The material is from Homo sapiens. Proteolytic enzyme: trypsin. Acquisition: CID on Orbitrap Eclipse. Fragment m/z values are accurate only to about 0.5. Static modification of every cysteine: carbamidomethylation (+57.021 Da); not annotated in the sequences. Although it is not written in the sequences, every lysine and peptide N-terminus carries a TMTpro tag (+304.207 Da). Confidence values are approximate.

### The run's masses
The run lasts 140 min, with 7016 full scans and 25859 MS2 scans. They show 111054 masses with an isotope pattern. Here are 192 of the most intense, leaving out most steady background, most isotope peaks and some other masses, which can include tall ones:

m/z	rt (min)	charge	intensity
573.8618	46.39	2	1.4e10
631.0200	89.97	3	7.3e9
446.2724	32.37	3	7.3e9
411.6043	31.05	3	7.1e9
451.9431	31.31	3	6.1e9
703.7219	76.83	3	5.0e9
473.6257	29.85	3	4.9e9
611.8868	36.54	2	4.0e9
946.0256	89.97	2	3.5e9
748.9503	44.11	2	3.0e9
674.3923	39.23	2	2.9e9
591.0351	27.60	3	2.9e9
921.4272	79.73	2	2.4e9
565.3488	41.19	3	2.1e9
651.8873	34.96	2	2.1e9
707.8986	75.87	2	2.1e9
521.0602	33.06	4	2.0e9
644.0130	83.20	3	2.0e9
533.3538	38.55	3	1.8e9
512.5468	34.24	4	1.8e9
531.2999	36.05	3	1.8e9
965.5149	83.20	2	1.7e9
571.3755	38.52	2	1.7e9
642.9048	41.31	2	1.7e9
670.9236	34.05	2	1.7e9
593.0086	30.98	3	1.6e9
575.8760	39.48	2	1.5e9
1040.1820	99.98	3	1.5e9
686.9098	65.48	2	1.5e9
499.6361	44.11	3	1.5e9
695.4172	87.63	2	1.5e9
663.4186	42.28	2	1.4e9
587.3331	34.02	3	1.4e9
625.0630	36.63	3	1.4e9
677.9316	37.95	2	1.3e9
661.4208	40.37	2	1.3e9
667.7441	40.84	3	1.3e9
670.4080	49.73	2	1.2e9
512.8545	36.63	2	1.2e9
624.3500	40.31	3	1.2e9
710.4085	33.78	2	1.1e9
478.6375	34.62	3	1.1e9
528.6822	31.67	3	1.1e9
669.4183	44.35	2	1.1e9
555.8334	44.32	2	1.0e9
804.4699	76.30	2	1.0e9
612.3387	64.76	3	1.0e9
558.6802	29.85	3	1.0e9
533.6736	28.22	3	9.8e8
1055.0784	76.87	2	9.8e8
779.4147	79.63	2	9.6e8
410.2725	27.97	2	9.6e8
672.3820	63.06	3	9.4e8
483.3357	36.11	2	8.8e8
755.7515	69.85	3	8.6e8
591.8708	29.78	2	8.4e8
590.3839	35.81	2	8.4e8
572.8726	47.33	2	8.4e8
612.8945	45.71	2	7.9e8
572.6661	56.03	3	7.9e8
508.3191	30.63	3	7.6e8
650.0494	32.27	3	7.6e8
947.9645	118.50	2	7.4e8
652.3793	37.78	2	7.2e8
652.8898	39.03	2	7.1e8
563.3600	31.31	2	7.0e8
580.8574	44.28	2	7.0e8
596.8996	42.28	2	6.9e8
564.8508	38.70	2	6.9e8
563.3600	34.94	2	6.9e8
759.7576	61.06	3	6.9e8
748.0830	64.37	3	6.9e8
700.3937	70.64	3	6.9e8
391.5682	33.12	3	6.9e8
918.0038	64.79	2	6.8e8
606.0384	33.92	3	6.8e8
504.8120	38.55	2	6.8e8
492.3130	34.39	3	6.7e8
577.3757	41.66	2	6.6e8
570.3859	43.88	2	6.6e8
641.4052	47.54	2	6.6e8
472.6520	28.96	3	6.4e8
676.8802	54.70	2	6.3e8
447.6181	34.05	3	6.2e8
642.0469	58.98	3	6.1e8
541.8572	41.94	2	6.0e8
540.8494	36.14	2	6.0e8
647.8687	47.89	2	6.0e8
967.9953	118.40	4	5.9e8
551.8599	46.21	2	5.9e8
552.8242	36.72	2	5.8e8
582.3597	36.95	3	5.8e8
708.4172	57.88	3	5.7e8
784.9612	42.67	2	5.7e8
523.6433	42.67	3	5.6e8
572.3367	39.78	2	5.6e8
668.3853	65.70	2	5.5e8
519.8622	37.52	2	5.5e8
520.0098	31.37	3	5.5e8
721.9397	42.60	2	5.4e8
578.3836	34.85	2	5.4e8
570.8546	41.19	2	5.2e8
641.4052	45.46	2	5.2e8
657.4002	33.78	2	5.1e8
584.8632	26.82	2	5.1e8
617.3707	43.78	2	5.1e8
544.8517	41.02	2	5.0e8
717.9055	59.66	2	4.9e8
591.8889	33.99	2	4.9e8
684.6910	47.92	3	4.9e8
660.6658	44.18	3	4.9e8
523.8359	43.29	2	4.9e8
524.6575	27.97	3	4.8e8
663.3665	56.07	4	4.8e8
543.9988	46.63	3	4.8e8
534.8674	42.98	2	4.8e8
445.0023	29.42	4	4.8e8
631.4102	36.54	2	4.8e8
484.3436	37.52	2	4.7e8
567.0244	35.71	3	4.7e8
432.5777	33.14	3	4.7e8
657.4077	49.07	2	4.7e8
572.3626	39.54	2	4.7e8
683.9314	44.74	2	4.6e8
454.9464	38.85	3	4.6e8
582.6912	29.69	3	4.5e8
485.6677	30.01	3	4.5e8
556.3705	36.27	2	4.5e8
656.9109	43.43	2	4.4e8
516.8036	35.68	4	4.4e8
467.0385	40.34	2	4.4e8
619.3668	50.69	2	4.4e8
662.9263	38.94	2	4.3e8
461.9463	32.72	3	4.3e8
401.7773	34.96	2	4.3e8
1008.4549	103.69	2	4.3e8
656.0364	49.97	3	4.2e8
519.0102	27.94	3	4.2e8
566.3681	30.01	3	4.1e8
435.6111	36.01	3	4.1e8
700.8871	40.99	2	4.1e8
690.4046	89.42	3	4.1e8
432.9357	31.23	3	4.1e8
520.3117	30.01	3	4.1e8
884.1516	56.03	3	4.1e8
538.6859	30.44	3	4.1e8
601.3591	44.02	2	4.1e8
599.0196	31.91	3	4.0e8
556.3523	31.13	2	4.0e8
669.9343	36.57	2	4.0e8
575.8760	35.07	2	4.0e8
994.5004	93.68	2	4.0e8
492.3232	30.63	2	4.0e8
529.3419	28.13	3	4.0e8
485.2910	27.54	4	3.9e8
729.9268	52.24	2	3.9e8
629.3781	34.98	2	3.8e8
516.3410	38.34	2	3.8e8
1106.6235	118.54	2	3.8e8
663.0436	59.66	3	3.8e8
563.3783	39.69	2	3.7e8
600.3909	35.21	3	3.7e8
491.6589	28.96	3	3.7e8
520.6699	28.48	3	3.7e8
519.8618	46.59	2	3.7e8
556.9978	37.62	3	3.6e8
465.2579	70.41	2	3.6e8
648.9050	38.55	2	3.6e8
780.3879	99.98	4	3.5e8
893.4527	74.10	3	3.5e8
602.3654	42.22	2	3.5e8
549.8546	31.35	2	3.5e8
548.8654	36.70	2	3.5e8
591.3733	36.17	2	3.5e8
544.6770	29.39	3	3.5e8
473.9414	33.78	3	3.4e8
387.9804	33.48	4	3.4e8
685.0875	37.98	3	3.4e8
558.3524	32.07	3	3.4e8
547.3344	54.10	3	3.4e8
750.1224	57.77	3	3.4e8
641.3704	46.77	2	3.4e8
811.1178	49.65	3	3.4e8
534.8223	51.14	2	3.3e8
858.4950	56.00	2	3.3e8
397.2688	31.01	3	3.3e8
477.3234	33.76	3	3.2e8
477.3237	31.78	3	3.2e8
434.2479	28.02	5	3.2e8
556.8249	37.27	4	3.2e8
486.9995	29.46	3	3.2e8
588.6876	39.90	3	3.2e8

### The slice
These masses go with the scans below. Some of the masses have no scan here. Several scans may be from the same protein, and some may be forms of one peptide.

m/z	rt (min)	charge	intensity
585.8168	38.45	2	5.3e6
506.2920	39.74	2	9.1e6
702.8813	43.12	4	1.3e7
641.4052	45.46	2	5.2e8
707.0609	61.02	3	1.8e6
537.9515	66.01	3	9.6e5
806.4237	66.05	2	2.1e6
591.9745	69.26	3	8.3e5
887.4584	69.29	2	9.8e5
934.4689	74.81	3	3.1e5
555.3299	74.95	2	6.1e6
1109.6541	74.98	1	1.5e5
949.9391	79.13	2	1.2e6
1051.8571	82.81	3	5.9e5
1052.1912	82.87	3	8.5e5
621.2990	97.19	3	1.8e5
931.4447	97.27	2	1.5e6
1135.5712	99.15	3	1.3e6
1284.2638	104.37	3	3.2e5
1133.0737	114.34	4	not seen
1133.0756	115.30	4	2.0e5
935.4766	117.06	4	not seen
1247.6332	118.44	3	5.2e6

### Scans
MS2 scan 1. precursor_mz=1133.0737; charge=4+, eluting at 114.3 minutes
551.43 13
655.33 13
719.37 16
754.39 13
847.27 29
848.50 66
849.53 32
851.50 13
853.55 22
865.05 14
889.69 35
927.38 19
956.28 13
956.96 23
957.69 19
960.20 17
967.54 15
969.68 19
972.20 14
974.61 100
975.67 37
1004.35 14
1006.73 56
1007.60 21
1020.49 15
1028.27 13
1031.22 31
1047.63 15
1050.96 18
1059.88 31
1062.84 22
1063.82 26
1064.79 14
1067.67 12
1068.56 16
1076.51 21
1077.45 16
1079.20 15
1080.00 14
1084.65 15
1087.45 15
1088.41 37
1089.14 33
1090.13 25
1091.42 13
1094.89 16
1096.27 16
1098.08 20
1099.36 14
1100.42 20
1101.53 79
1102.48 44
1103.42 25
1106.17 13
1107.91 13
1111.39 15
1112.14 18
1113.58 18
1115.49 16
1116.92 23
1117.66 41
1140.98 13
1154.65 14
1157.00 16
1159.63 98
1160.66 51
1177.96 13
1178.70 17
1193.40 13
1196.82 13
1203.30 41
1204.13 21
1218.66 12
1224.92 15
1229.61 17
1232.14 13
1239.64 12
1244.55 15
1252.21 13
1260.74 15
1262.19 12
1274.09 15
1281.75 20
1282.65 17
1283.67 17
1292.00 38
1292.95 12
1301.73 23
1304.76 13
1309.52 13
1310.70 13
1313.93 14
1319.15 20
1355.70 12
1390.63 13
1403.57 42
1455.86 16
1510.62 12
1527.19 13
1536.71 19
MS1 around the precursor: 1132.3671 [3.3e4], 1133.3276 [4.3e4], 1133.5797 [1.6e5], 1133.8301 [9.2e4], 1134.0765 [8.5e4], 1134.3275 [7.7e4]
Proposed peptides:
* VSDIEPTIPVTELDVVLTAGDIPVQYCAQPTN[Deamidated]GM[Oxidation]VYFR [90%]
Source protein: Presequence protease, mitochondrial (PITRM1, Q5JRX3)
Peak assignments: b4 = 719.37 | b5 = 848.50 | b5 iso1 = 849.53 | y16++ = 974.61 | y8 = 1004.35 | y17++ = 1031.22 | y9 = 1101.53 | y9 iso1 = 1102.48 | b8 = 1159.63 | b8 iso1 = 1160.66 | b20++ = 1177.96 | y21++ = 1203.30 | y10 = 1229.61 | b22++ = 1292.00 | b10 = 1355.70

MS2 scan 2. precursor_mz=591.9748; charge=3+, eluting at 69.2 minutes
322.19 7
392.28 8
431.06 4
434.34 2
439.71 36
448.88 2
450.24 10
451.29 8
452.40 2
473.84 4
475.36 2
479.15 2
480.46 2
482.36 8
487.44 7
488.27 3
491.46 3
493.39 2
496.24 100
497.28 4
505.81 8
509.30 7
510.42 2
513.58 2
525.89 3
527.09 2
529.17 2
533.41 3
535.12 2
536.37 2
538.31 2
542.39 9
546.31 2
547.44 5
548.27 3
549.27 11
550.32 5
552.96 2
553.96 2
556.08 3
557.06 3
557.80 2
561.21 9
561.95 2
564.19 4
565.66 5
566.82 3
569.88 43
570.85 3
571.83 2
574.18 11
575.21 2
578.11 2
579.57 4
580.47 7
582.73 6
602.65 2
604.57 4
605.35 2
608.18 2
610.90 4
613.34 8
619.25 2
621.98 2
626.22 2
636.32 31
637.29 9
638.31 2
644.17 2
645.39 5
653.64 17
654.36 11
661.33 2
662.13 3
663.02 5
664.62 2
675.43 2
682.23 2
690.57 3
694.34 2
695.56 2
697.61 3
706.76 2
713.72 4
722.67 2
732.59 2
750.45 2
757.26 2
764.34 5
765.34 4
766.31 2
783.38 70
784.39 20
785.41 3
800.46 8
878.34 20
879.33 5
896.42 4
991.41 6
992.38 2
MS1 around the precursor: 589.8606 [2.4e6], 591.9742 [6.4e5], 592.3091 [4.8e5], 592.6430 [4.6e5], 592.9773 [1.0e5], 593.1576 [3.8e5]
Proposed peptides:
* EDTNNLFSVQFR [99%]
Source protein: Presequence protease, mitochondrial (PITRM1, Q5JRX3)
Peak assignments: y2 = 322.19 | b5++ or y7-H2O++ = 439.71 | y3 = 450.24 | b6++ = 496.24 | y4 or b2 = 549.27 | b7-H2O++ or b7-NH3++ = 561.21 | b7++ = 569.88 | y10++ or b8++ = 613.34 | y5 = 636.32 | y5 iso1 = 637.29 | b4 = 764.34 | y6 = 783.38 | y6 iso1 = 784.39 | b5 = 878.34 | b5 iso1 = 879.33 | y7 = 896.42 | b6 = 991.41 | b6 iso1 = 992.38

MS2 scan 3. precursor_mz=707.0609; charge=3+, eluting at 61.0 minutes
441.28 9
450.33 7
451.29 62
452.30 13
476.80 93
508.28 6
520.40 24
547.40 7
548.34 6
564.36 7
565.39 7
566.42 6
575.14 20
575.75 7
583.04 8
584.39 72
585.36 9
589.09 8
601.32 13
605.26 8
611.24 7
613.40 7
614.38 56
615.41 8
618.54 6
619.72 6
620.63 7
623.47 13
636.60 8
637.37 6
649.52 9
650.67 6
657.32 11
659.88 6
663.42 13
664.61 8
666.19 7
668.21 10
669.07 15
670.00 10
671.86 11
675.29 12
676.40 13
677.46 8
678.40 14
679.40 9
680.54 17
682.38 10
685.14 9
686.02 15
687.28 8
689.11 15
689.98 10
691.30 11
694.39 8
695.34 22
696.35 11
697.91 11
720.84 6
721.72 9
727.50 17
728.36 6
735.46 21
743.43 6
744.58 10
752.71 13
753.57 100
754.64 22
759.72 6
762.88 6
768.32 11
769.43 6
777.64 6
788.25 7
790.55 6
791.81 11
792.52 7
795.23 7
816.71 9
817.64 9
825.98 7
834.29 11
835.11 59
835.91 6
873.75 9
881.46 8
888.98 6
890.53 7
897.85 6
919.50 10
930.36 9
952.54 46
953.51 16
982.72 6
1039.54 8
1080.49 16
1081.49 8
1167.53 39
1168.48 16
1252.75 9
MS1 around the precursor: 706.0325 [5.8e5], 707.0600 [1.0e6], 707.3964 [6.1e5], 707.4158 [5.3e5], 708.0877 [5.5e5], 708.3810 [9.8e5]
Proposed peptides:
* N[Deamidated]NAYLAQSPQLYK [70%]
* NN[Deamidated]AYLAQSPQLYK [30%]
Source protein: Aspartate--tRNA ligase, cytoplasmic (DARS1, P14868)
Peak assignments (top candidate): y1 = 451.29 | y1 iso1 = 452.30 | b6++ = 476.80 | y6++ = 520.40 | b8++ or y7++ = 584.39 | b3 = 605.26 | y2 = 614.38 | y2 iso1 = 615.41 | y9++ = 676.40 | y3 = 727.50 | y3 iso1 = 728.36 | b11++ = 753.57 | b4 = 768.32 | b4 iso1 = 769.43 | b12++ = 835.11 | b5 = 881.46 | y5 = 952.54 | y5 iso1 = 953.51 | y6 = 1039.54 | b7 = 1080.49 | b7 iso1 = 1081.49 | b8 = 1167.53 | b8 iso1 = 1168.48

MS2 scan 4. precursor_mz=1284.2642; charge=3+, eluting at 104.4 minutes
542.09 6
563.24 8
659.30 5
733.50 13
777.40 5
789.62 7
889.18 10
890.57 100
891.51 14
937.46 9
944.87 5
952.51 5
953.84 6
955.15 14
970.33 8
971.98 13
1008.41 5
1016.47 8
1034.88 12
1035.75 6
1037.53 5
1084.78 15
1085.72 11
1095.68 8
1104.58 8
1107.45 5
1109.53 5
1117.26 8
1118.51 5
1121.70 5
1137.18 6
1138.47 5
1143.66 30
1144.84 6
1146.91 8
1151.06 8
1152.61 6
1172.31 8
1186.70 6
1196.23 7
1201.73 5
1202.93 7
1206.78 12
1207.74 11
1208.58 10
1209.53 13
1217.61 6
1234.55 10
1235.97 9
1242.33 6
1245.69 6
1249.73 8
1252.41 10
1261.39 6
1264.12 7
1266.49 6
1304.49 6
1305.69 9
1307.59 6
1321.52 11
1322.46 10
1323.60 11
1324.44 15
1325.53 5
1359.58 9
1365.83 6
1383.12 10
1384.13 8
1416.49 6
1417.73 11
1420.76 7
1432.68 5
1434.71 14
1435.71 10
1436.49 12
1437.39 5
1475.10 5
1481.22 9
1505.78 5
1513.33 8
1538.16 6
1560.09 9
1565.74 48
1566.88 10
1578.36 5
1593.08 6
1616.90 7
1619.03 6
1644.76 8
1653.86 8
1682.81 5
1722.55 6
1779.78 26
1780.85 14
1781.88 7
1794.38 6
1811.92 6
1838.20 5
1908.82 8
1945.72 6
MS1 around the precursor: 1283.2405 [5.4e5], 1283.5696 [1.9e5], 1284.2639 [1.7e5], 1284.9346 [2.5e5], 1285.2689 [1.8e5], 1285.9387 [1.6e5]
Proposed peptides:
* AGCALLGGETAEMPDMYPPGEYDLAGFAVGAMER [90%]
Source protein: Trifunctional purine biosynthetic protein adenosine-3 (GART, P22102)
Peak assignments: y5 = 563.24 | y7 = 733.50 | b5 = 777.40 | y17++ or b6 = 890.57 | y9 = 937.46 | b16++ = 955.15 | y18++ = 971.98 | y10 = 1008.41 | y19++ = 1037.53 | y11-NH3 = 1104.58 | y11 = 1121.70 | y21++ = 1143.66 | y22++ = 1209.53 | b10 = 1234.55 | b11 = 1305.69 | y25++ = 1359.58 | b23++ = 1365.83 | b12 = 1434.71 | b12 iso1 = 1435.71 | y28++ = 1481.22 | b27++ = 1560.09 | b13 = 1565.74 | b13 iso1 = 1566.88 | y16 = 1682.81 | y17 = 1779.78 | y17 iso1 = 1780.85 | b16 = 1908.82

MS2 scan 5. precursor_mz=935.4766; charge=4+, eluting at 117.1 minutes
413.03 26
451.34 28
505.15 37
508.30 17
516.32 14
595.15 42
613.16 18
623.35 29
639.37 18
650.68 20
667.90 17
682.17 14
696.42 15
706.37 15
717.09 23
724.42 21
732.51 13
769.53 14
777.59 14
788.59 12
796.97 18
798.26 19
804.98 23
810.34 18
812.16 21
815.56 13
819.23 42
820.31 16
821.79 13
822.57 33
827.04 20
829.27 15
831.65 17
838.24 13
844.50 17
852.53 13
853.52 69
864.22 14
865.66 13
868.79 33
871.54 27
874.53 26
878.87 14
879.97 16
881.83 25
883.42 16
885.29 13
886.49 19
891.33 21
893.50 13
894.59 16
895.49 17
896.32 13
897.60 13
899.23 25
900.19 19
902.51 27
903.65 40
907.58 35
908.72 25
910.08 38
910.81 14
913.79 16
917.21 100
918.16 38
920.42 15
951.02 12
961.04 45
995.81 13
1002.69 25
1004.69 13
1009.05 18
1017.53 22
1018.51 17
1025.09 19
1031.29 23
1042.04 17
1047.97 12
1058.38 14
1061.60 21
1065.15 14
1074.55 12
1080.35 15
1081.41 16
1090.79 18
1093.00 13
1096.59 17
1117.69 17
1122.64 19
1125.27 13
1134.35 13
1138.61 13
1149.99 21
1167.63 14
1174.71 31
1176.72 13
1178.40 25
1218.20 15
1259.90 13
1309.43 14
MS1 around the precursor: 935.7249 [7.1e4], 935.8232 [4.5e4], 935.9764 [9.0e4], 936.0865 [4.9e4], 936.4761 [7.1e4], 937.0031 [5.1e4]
Proposed peptides:
* AFGAAGETIVIEELLDGEEVSCLCFTDGK [99%]
Source protein: Trifunctional purine biosynthetic protein adenosine-3 (GART, P22102)
Peak assignments: y1 = 451.34 | y2 = 508.30 | y3 = 623.35 | y4 = 724.42 | b14++ = 853.52 | y5 = 871.54 | y13++ = 903.65 | b15++ = 910.08 | y14++ = 961.04 | y15++ = 1017.53 | b9 = 1122.64 | b19++ = 1125.27 | y17++ = 1138.61 | b20++ = 1174.71 | b21++ = 1218.20 | y19++ = 1259.90 | y20++ = 1309.43

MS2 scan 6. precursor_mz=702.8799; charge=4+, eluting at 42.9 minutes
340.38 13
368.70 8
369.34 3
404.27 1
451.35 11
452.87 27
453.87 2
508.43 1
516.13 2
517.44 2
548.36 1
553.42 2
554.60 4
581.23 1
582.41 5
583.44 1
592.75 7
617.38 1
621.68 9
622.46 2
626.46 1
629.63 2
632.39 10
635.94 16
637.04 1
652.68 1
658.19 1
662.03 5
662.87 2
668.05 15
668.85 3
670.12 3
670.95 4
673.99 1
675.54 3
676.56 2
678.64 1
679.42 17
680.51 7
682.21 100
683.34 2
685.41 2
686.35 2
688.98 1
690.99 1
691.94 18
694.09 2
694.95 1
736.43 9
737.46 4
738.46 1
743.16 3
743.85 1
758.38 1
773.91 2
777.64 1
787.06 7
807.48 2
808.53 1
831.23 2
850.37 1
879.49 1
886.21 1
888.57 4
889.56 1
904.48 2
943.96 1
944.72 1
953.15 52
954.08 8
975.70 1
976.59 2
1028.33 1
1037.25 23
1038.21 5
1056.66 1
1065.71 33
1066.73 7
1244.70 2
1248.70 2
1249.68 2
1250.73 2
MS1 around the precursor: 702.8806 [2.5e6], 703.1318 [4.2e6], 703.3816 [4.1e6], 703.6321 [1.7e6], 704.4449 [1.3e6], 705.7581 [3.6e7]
Proposed peptides:
* KRPDEVPDDDEPAGPMK [99%]
Source protein: Neuroplastin (NPTN, Q9Y639)
Peak assignments: y3++ = 340.38 | y4++ = 368.70 | y1 = 451.35 | y6++ = 452.87 | y2 = 582.41 | y2 iso1 = 583.44 | y9++ = 632.39 | b11+++ = 635.94 | y3 = 679.42 | y3 iso1 = 680.51 | b13+++ = 691.94 | y4 = 736.43 | y5 = 807.48 | y5 iso1 = 808.53 | b10++ = 888.57 | y6 = 904.48 | b11++ = 953.15 | b13++ = 1037.25 | b14++ = 1065.71

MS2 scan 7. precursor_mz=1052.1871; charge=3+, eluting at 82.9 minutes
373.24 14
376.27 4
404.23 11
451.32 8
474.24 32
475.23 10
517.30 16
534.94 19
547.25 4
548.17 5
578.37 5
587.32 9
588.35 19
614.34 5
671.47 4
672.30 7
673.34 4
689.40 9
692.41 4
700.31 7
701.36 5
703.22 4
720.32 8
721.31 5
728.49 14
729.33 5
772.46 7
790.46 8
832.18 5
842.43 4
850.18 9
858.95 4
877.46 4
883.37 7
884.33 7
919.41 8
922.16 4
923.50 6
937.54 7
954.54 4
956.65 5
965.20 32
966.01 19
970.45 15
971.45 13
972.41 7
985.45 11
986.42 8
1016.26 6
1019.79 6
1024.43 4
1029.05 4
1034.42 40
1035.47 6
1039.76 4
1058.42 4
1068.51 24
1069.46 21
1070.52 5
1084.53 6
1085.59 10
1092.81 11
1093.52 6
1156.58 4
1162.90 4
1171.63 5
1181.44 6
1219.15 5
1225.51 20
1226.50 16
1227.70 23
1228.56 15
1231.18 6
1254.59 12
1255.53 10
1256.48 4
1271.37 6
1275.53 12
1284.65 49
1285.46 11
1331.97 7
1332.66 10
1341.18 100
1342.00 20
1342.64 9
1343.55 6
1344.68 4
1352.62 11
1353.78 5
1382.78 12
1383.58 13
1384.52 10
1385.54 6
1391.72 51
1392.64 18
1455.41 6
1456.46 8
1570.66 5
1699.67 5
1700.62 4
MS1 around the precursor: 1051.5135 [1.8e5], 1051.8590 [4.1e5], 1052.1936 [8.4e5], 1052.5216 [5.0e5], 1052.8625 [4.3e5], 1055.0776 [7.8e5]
Proposed peptides:
* SSLQ[Deamidated]YSSPAPDGCGDQTLGDLLLTPTR [80%]
* something unlisted [20%]
Source protein: Trifunctional purine biosynthetic protein adenosine-3 (GART, P22102), if the peptide is right
Peak assignments: y3 = 373.24 | a2 = 451.32 | y4 = 474.24 | y4 iso1 = 475.23 | y5 = 587.32 | y6 = 700.31 | y16++ = 858.95 | b6-NH3 = 954.54 | y18++ = 965.20 | y9 = 985.45 | y9 iso1 = 986.42 | b17++ = 1029.05 | b7 = 1058.42 | b18++ = 1085.59 | y21++ = 1092.81 | b20++ = 1171.63 | b22-H2O++ = 1275.53 | b22++ = 1284.65 | b23++ = 1341.18 | b24++ = 1391.72

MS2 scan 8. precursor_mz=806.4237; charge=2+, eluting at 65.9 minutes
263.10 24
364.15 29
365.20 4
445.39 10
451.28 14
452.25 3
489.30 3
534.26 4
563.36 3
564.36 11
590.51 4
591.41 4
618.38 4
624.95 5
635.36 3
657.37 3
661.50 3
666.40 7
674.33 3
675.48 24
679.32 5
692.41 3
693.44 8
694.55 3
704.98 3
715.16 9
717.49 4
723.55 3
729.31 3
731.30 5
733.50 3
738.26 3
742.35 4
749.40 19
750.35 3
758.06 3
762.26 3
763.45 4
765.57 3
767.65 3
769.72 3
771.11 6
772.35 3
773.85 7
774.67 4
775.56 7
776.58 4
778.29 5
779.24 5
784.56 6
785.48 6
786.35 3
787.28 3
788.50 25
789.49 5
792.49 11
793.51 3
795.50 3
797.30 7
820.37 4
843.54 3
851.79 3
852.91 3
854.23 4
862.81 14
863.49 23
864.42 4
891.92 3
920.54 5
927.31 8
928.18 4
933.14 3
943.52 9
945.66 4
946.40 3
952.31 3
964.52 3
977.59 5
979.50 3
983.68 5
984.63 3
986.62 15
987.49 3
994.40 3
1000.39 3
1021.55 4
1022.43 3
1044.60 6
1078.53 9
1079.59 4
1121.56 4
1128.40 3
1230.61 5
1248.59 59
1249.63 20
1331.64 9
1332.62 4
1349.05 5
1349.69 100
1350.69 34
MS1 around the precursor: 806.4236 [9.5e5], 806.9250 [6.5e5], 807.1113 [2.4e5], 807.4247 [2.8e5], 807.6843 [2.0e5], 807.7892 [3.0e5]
Proposed peptides:
* SVGMIAGGTGITPM[Oxidation] [95%]
Source protein: NADH-cytochrome b5 reductase 3 (CYB5R3, P00387)
Peak assignments: y2 = 263.10 | y3 = 364.15 | y3 iso1 = 365.20 | y5 = 534.26 | y6 = 635.36 | y7-H2O = 674.33 | b4 = 679.32 | y7 = 692.41 | y8-H2O = 731.30 | y8 = 749.40 | y8 iso1 = 750.35 | b5 = 792.49 | b5 iso1 = 793.51 | y9 = 820.37 | b6 = 863.49 | b6 iso1 = 864.42 | b7 = 920.54 | b8 = 977.59 | b9 = 1078.53 | b9 iso1 = 1079.59 | y12 = 1121.56 | b11-H2O = 1230.61 | b11 = 1248.59 | b11 iso1 = 1249.63 | b12-H2O = 1331.64 | b12-H2O iso1 = 1332.62 | b12 = 1349.69 | b12 iso1 = 1350.69

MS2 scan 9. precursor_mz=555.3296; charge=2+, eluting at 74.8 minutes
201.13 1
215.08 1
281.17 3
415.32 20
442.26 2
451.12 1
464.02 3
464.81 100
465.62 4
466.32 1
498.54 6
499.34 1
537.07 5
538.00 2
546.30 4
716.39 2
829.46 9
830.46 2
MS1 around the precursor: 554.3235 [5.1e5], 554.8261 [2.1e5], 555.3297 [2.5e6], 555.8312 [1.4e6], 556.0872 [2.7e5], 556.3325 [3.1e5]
Proposed peptides:
* GPSGLLVY [85%]
* something unlisted [15%]
Source protein: NADH-cytochrome b5 reductase 3 (CYB5R3, P00387)
Peak assignments: y2 = 281.17 | b5 = 716.39 | b6 = 829.46 | b6 iso1 = 830.46

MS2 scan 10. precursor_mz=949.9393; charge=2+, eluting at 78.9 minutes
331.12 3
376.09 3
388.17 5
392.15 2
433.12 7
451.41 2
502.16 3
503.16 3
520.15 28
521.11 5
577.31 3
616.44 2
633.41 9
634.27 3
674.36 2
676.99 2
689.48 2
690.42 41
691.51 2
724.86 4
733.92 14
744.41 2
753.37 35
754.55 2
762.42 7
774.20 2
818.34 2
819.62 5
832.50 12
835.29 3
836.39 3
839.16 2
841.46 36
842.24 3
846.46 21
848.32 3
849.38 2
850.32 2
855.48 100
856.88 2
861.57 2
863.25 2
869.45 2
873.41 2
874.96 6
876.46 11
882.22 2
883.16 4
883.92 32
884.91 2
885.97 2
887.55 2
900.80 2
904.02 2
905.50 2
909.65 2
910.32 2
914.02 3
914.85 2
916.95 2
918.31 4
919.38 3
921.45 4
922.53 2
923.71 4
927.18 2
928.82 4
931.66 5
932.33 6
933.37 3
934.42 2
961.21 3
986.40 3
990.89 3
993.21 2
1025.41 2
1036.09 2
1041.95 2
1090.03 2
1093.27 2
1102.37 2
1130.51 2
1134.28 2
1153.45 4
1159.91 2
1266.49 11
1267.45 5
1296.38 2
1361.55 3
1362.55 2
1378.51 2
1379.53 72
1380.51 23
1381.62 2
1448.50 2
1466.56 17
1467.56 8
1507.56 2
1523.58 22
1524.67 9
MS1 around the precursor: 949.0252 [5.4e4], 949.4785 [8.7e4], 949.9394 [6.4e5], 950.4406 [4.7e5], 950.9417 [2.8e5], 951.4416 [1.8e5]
Proposed peptides: no peptide assigned

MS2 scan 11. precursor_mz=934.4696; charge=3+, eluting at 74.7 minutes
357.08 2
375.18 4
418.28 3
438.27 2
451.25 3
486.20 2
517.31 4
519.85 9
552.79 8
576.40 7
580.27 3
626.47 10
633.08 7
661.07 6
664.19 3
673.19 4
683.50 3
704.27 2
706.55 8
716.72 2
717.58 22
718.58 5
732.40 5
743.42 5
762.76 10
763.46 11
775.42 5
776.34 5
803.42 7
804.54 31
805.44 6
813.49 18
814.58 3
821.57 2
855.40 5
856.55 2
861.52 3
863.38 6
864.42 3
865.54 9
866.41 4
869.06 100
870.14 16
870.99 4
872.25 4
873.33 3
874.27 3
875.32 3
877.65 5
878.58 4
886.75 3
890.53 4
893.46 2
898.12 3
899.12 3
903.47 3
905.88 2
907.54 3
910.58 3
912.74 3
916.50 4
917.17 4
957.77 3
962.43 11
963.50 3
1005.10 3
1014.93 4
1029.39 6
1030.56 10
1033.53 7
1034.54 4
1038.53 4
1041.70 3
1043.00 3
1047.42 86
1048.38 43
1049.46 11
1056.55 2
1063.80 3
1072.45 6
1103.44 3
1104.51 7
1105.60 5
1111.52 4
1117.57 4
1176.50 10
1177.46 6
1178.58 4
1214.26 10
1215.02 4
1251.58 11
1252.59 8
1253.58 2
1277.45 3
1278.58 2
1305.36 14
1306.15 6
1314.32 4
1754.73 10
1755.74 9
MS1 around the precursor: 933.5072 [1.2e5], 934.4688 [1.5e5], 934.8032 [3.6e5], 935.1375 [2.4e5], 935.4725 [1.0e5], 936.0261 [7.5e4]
Proposed peptides:
* LASGETVAAFCLTEPSSGSDAASIR [99%]
Source protein: Very long-chain specific acyl-CoA dehydrogenase, mitochondrial (ACADVL, P49748)
Peak assignments: y3 = 375.18 | b1 = 418.28 | y5 = 517.31 | b3 = 576.40 | b10++ = 626.47 | b11++ = 706.55 | b12++ = 762.76 | b13-H2O++ = 804.54 | b13++ = 813.49 | b14-H2O++ = 869.06 | b7 = 962.43 | b7 iso1 = 963.50 | y11-H2O = 1029.39 | b8 = 1033.53 | b8 iso1 = 1034.54 | y11 = 1047.42 | y11 iso1 = 1048.38 | b9 = 1104.51 | b9 iso1 = 1105.60 | y12 = 1176.50 | y12 iso1 = 1177.46 | b22++ = 1214.26 | b10 = 1251.58 | b10 iso1 = 1252.59 | y13 = 1277.45 | y13 iso1 = 1278.58 | b14 = 1754.73 | b14 iso1 = 1755.74

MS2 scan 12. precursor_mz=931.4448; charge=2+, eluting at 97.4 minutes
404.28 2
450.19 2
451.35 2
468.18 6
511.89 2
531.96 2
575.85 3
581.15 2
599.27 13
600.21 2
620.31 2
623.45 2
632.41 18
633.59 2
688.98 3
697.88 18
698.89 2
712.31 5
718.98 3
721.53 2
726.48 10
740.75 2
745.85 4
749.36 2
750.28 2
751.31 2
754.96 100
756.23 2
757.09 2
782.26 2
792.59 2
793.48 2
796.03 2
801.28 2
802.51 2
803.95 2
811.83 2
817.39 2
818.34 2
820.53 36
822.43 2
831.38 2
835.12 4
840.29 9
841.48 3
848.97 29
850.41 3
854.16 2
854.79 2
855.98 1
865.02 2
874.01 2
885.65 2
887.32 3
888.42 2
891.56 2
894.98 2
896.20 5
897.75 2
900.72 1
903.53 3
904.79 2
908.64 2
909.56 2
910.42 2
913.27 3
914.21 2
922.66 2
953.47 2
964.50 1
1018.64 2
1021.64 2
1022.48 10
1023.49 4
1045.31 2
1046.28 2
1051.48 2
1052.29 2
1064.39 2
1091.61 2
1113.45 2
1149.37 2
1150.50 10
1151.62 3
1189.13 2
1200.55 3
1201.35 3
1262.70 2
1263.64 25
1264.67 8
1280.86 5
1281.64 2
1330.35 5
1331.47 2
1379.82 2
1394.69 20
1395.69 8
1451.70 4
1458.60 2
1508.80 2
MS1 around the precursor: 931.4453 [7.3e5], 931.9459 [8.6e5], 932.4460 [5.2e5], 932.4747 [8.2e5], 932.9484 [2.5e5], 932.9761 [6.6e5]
Proposed peptides:
* VTDECIQIMGGMGF [99%]
Source protein: Very long-chain specific acyl-CoA dehydrogenase, mitochondrial (ACADVL, P49748)
Peak assignments: y5 = 468.18 | y6 = 599.27 | y6 iso1 = 600.21 | y7 = 712.31 | y8 = 840.29 | y8 iso1 = 841.48 | b5 = 909.56 | b5 iso1 = 910.42 | b6 = 1022.48 | b6 iso1 = 1023.49 | y10 = 1113.45 | b7 = 1150.50 | b7 iso1 = 1151.62 | b8 = 1263.64 | b8 iso1 = 1264.67 | b9 = 1394.69 | b9 iso1 = 1395.69 | b10 = 1451.70 | b11 = 1508.80

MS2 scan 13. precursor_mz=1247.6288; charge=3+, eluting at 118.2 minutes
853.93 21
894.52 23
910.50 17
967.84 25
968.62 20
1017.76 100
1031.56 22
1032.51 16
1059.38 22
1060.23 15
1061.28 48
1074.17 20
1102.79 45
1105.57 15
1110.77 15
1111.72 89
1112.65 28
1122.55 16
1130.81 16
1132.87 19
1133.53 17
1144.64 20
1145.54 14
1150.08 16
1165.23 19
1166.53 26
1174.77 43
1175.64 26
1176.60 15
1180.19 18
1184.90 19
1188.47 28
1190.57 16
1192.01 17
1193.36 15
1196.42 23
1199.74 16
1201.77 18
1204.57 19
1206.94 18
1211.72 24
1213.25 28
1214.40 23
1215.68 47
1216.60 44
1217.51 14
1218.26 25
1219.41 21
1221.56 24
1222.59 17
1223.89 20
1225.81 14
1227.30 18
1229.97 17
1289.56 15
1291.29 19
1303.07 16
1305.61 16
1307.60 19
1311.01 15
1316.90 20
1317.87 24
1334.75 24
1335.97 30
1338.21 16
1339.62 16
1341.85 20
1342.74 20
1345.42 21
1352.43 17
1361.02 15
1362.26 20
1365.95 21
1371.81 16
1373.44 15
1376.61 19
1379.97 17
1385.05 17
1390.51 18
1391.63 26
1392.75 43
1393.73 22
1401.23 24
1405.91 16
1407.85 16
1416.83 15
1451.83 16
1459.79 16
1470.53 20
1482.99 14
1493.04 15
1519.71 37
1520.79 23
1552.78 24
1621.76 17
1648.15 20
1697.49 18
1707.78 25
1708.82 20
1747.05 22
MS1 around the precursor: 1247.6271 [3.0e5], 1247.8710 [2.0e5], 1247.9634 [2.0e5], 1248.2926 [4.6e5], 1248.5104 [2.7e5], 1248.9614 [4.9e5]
Proposed peptides:
* AFGAAGETIVIEELLDGEEVSCLCFTDGK selected as M+2 [55%]
* something unlisted [45%]
Source protein: Trifunctional purine biosynthetic protein adenosine-3 (GART, P22102), if the peptide is right
Peak assignments: y15++ = 1017.76 | y6 = 1031.56 | y6 iso1 = 1032.51 | y16++ = 1074.17 | b9 = 1122.55 | y7 = 1144.64 | y7 iso1 = 1145.54 | b20++ = 1174.77 | b21++ = 1218.26 | b10 = 1221.56 | b10 iso1 = 1222.59 | b11 = 1334.75 | y21++ = 1365.95 | y9 = 1391.63

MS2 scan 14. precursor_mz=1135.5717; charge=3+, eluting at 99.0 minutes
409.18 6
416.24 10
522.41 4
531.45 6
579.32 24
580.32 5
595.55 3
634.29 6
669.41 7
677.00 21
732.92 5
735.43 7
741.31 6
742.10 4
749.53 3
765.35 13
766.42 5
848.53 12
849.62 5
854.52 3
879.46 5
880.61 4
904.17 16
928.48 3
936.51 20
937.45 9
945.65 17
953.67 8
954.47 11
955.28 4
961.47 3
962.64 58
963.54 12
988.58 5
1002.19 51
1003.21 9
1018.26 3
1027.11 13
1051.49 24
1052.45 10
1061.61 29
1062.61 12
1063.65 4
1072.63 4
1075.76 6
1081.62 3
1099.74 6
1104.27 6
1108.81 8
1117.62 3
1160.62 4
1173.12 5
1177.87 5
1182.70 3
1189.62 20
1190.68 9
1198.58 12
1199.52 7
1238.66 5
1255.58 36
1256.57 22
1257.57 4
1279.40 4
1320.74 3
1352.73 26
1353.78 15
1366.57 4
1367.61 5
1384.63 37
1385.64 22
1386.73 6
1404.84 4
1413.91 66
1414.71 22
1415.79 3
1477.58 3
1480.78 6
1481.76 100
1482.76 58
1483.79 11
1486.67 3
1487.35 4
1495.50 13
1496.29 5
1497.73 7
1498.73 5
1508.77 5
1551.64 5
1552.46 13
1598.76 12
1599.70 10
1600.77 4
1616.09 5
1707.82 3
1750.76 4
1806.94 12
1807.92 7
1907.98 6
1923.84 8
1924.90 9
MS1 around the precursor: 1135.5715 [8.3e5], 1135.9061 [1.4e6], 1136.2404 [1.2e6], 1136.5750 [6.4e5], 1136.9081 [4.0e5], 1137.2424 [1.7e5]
Proposed peptides:
* ESLTLNVQYEPEVTIEGFDGNWYLQR [99%]
Source protein: Nectin-1 (NECTIN1, Q15223)
Peak assignments: y3 = 416.24 | y4 = 579.32 | y4 iso1 = 580.32 | b3 = 634.29 | b9++ = 677.00 | b4 = 735.43 | y12++ = 749.53 | y5 = 765.35 | y5 iso1 = 766.42 | b5 = 848.53 | y6 = 879.46 | y6 iso1 = 880.61 | b13++ = 904.17 | y7 = 936.51 | y7 iso1 = 937.45 | b14-H2O++ = 945.65 | b14++ = 954.47 | y16++ or b6 = 962.64 | b15-H2O++ = 1002.19 | y17++ = 1027.11 | y8 = 1051.49 | y8 iso1 = 1052.45 | b7 = 1061.61 | b7 iso1 = 1062.61 | b8 = 1189.62 | b8 iso1 = 1190.68 | y9 = 1198.58 | y9 iso1 = 1199.52 | y10 = 1255.58 | y10 iso1 = 1256.57 | b21++ = 1320.74 | b9 = 1352.73 | b9 iso1 = 1353.78 | y11-H2O = 1366.57 | y11-NH3 = 1367.61 | y11 = 1384.63 | y11 iso1 = 1385.64 | b22++ = 1413.91 | y12-NH3 = 1480.78 | b10 = 1481.76 | b10 iso1 = 1482.76 | b23++ = 1495.50 | y12 = 1497.73 | y12 iso1 = 1498.73 | y13 = 1598.76 | y13 iso1 = 1599.70 | b12 = 1707.82 | b13 = 1806.94 | b13 iso1 = 1807.92 | b14 = 1907.98 | y16 = 1923.84 | y16 iso1 = 1924.90

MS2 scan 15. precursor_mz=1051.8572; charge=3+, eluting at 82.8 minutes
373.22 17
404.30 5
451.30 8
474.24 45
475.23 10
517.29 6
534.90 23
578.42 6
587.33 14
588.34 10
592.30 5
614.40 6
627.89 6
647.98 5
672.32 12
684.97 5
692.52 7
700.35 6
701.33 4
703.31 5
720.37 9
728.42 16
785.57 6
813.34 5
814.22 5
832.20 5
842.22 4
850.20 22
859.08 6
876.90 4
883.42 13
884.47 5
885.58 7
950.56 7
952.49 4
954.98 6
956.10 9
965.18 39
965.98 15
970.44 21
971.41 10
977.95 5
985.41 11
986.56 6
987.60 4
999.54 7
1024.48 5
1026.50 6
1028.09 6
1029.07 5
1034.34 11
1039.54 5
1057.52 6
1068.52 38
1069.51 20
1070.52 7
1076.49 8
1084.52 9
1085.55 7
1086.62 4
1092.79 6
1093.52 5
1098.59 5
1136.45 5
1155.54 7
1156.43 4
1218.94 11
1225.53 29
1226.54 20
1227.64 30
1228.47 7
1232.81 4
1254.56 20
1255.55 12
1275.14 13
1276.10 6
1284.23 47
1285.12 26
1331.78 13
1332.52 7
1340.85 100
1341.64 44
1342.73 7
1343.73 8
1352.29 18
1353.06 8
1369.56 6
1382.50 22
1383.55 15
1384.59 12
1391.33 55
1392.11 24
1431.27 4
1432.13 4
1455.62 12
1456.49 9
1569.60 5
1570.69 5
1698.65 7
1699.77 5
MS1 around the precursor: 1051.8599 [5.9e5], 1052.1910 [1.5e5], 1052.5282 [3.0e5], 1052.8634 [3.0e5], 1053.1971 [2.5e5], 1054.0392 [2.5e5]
Proposed peptides:
* SSLQYSSPAPDGCGDQTLGDLLLTPTR [98%]
Source protein: Trifunctional purine biosynthetic protein adenosine-3 (GART, P22102)
Peak assignments: y3 = 373.22 | a2 = 451.30 | y4 = 474.24 | y4 iso1 = 475.23 | y5 = 587.33 | b3 = 592.30 | y6 = 700.35 | b4 = 720.37 | y16++ = 859.08 | b5 = 883.42 | b5 iso1 = 884.47 | b6-H2O = 952.49 | y18-H2O++ = 956.10 | y18++ = 965.18 | b6 = 970.44 | b6 iso1 = 971.41 | b16++ = 977.95 | y9 = 985.41 | y9 iso1 = 986.56 | b7-H2O = 1039.54 | b7 = 1057.52 | b18-H2O++ or b18-NH3++ = 1076.49 | y10 = 1098.59 | b9 = 1225.53 | b9 iso1 = 1226.54 | b21++ = 1227.64 | b22-H2O++ = 1275.14 | b22++ = 1284.23 | b23-H2O++ = 1331.78 | b23++ = 1340.85 | b24++ = 1391.33

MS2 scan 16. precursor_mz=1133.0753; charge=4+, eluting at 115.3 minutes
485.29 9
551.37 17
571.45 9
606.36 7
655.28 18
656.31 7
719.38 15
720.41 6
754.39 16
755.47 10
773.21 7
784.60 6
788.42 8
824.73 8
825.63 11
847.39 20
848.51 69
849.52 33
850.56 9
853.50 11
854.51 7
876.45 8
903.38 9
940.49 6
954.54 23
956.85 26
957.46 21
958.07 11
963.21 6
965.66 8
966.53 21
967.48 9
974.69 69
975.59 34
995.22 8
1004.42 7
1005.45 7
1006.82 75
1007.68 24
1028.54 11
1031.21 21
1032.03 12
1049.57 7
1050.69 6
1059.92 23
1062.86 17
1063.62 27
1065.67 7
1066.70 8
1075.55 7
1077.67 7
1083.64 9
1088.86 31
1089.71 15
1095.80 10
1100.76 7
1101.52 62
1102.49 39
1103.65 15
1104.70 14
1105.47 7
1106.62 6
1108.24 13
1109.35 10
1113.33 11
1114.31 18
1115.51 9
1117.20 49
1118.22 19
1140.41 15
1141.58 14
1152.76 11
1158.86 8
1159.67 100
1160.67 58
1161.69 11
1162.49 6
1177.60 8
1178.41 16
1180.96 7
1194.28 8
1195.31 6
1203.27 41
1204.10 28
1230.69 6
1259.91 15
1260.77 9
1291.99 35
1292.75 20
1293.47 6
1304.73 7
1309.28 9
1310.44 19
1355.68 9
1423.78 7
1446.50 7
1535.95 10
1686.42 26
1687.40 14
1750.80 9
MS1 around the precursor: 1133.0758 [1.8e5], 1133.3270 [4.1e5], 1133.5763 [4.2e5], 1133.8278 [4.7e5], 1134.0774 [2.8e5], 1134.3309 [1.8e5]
Same precursor as scan 1. Shared peaks include that scan's b10, b20++, b22++, y8, y9, y16++, y17++ and y21++.
Proposed peptides:
* VSDIEPTIPVTELDVVLTAGDIPVQYCAQPTN[Deamidated]GM[Oxidation]VYFR [98%]
Source protein: Presequence protease, mitochondrial (PITRM1, Q5JRX3)
Peak assignments: y3 = 485.29 | y9++ = 551.37 | b3 = 606.36 | b4 = 719.38 | b4 iso1 = 720.41 | y6 = 788.42 | b5 = 848.51 | b5 iso1 = 849.52 | y14++ = 876.45 | y7 = 903.38 | y16++ = 974.69 | y8 = 1004.42 | b16++ = 1006.82 | b7-H2O = 1028.54 | y17++ = 1031.21 | y18++ = 1088.86 | y9 = 1101.52 | y9 iso1 = 1102.49 | y19++ = 1117.20 | y20++ = 1152.76 | b8 = 1159.67 | b8 iso1 = 1160.67 | b20++ = 1177.60 | y21-H2O++ = 1194.28 | y21++ = 1203.27 | y22++ = 1259.91 | b22++ = 1291.99 | y23++ = 1309.28 | b10 = 1355.68

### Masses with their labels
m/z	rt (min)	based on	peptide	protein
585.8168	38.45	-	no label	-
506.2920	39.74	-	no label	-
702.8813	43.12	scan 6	KRPDEVPDDDEPAGPMK	NPTN
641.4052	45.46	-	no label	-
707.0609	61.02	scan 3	N[Deamidated]NAYLAQSPQLYK (site uncertain)	DARS1
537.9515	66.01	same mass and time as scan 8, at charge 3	SVGMIAGGTGITPM[Oxidation]	CYB5R3
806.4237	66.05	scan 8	SVGMIAGGTGITPM[Oxidation]	CYB5R3
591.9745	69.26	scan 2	EDTNNLFSVQFR	PITRM1
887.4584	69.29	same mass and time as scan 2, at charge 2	EDTNNLFSVQFR	PITRM1
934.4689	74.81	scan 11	LASGETVAAFCLTEPSSGSDAASIR	ACADVL
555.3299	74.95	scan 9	GPSGLLVY	CYB5R3
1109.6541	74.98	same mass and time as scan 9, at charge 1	GPSGLLVY	CYB5R3
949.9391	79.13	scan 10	no label	-
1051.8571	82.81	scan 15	SSLQYSSPAPDGCGDQTLGDLLLTPTR	GART
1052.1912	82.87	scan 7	SSLQ[Deamidated]YSSPAPDGCGDQTLGDLLLTPTR (uncertain)	GART, if the peptide is right
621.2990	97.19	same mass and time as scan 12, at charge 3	VTDECIQIMGGMGF	ACADVL
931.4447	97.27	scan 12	VTDECIQIMGGMGF	ACADVL
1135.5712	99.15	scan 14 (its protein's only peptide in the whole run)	ESLTLNVQYEPEVTIEGFDGNWYLQR	NECTIN1 (rests on one peptide)
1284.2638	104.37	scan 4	AGCALLGGETAEMPDMYPPGEYDLAGFAVGAMER	GART
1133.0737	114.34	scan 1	VSDIEPTIPVTELDVVLTAGDIPVQYCAQPTN[Deamidated]GM[Oxidation]VYFR	PITRM1
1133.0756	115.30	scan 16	VSDIEPTIPVTELDVVLTAGDIPVQYCAQPTN[Deamidated]GM[Oxidation]VYFR	PITRM1
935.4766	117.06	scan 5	AFGAAGETIVIEELLDGEEVSCLCFTDGK	GART
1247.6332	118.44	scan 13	AFGAAGETIVIEELLDGEEVSCLCFTDGK selected as M+2 (uncertain)	GART, if the peptide is right

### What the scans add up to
- Scans 1, 2 and 16: 2 peptides of Presequence protease, mitochondrial (PITRM1, Q5JRX3). These scans cover residues 82-93 and 562-599 of its 1037 residues.
- Scans 4, 5 and 15: 3 peptides of Trifunctional purine biosynthetic protein adenosine-3 (GART, P22102). These scans cover residues 179-207, 562-595 and 634-660 of its 1010 residues. Scans 7 and 13 may belong here too.
- Scans 8 and 9: 2 peptides of NADH-cytochrome b5 reductase 3 (CYB5R3, P00387). These scans cover residues 144-151 and 174-187 of its 301 residues.
- Scans 11 and 12: 2 peptides of Very long-chain specific acyl-CoA dehydrogenase, mitochondrial (ACADVL, P49748). These scans cover residues 205-229 and 429-442 of its 655 residues.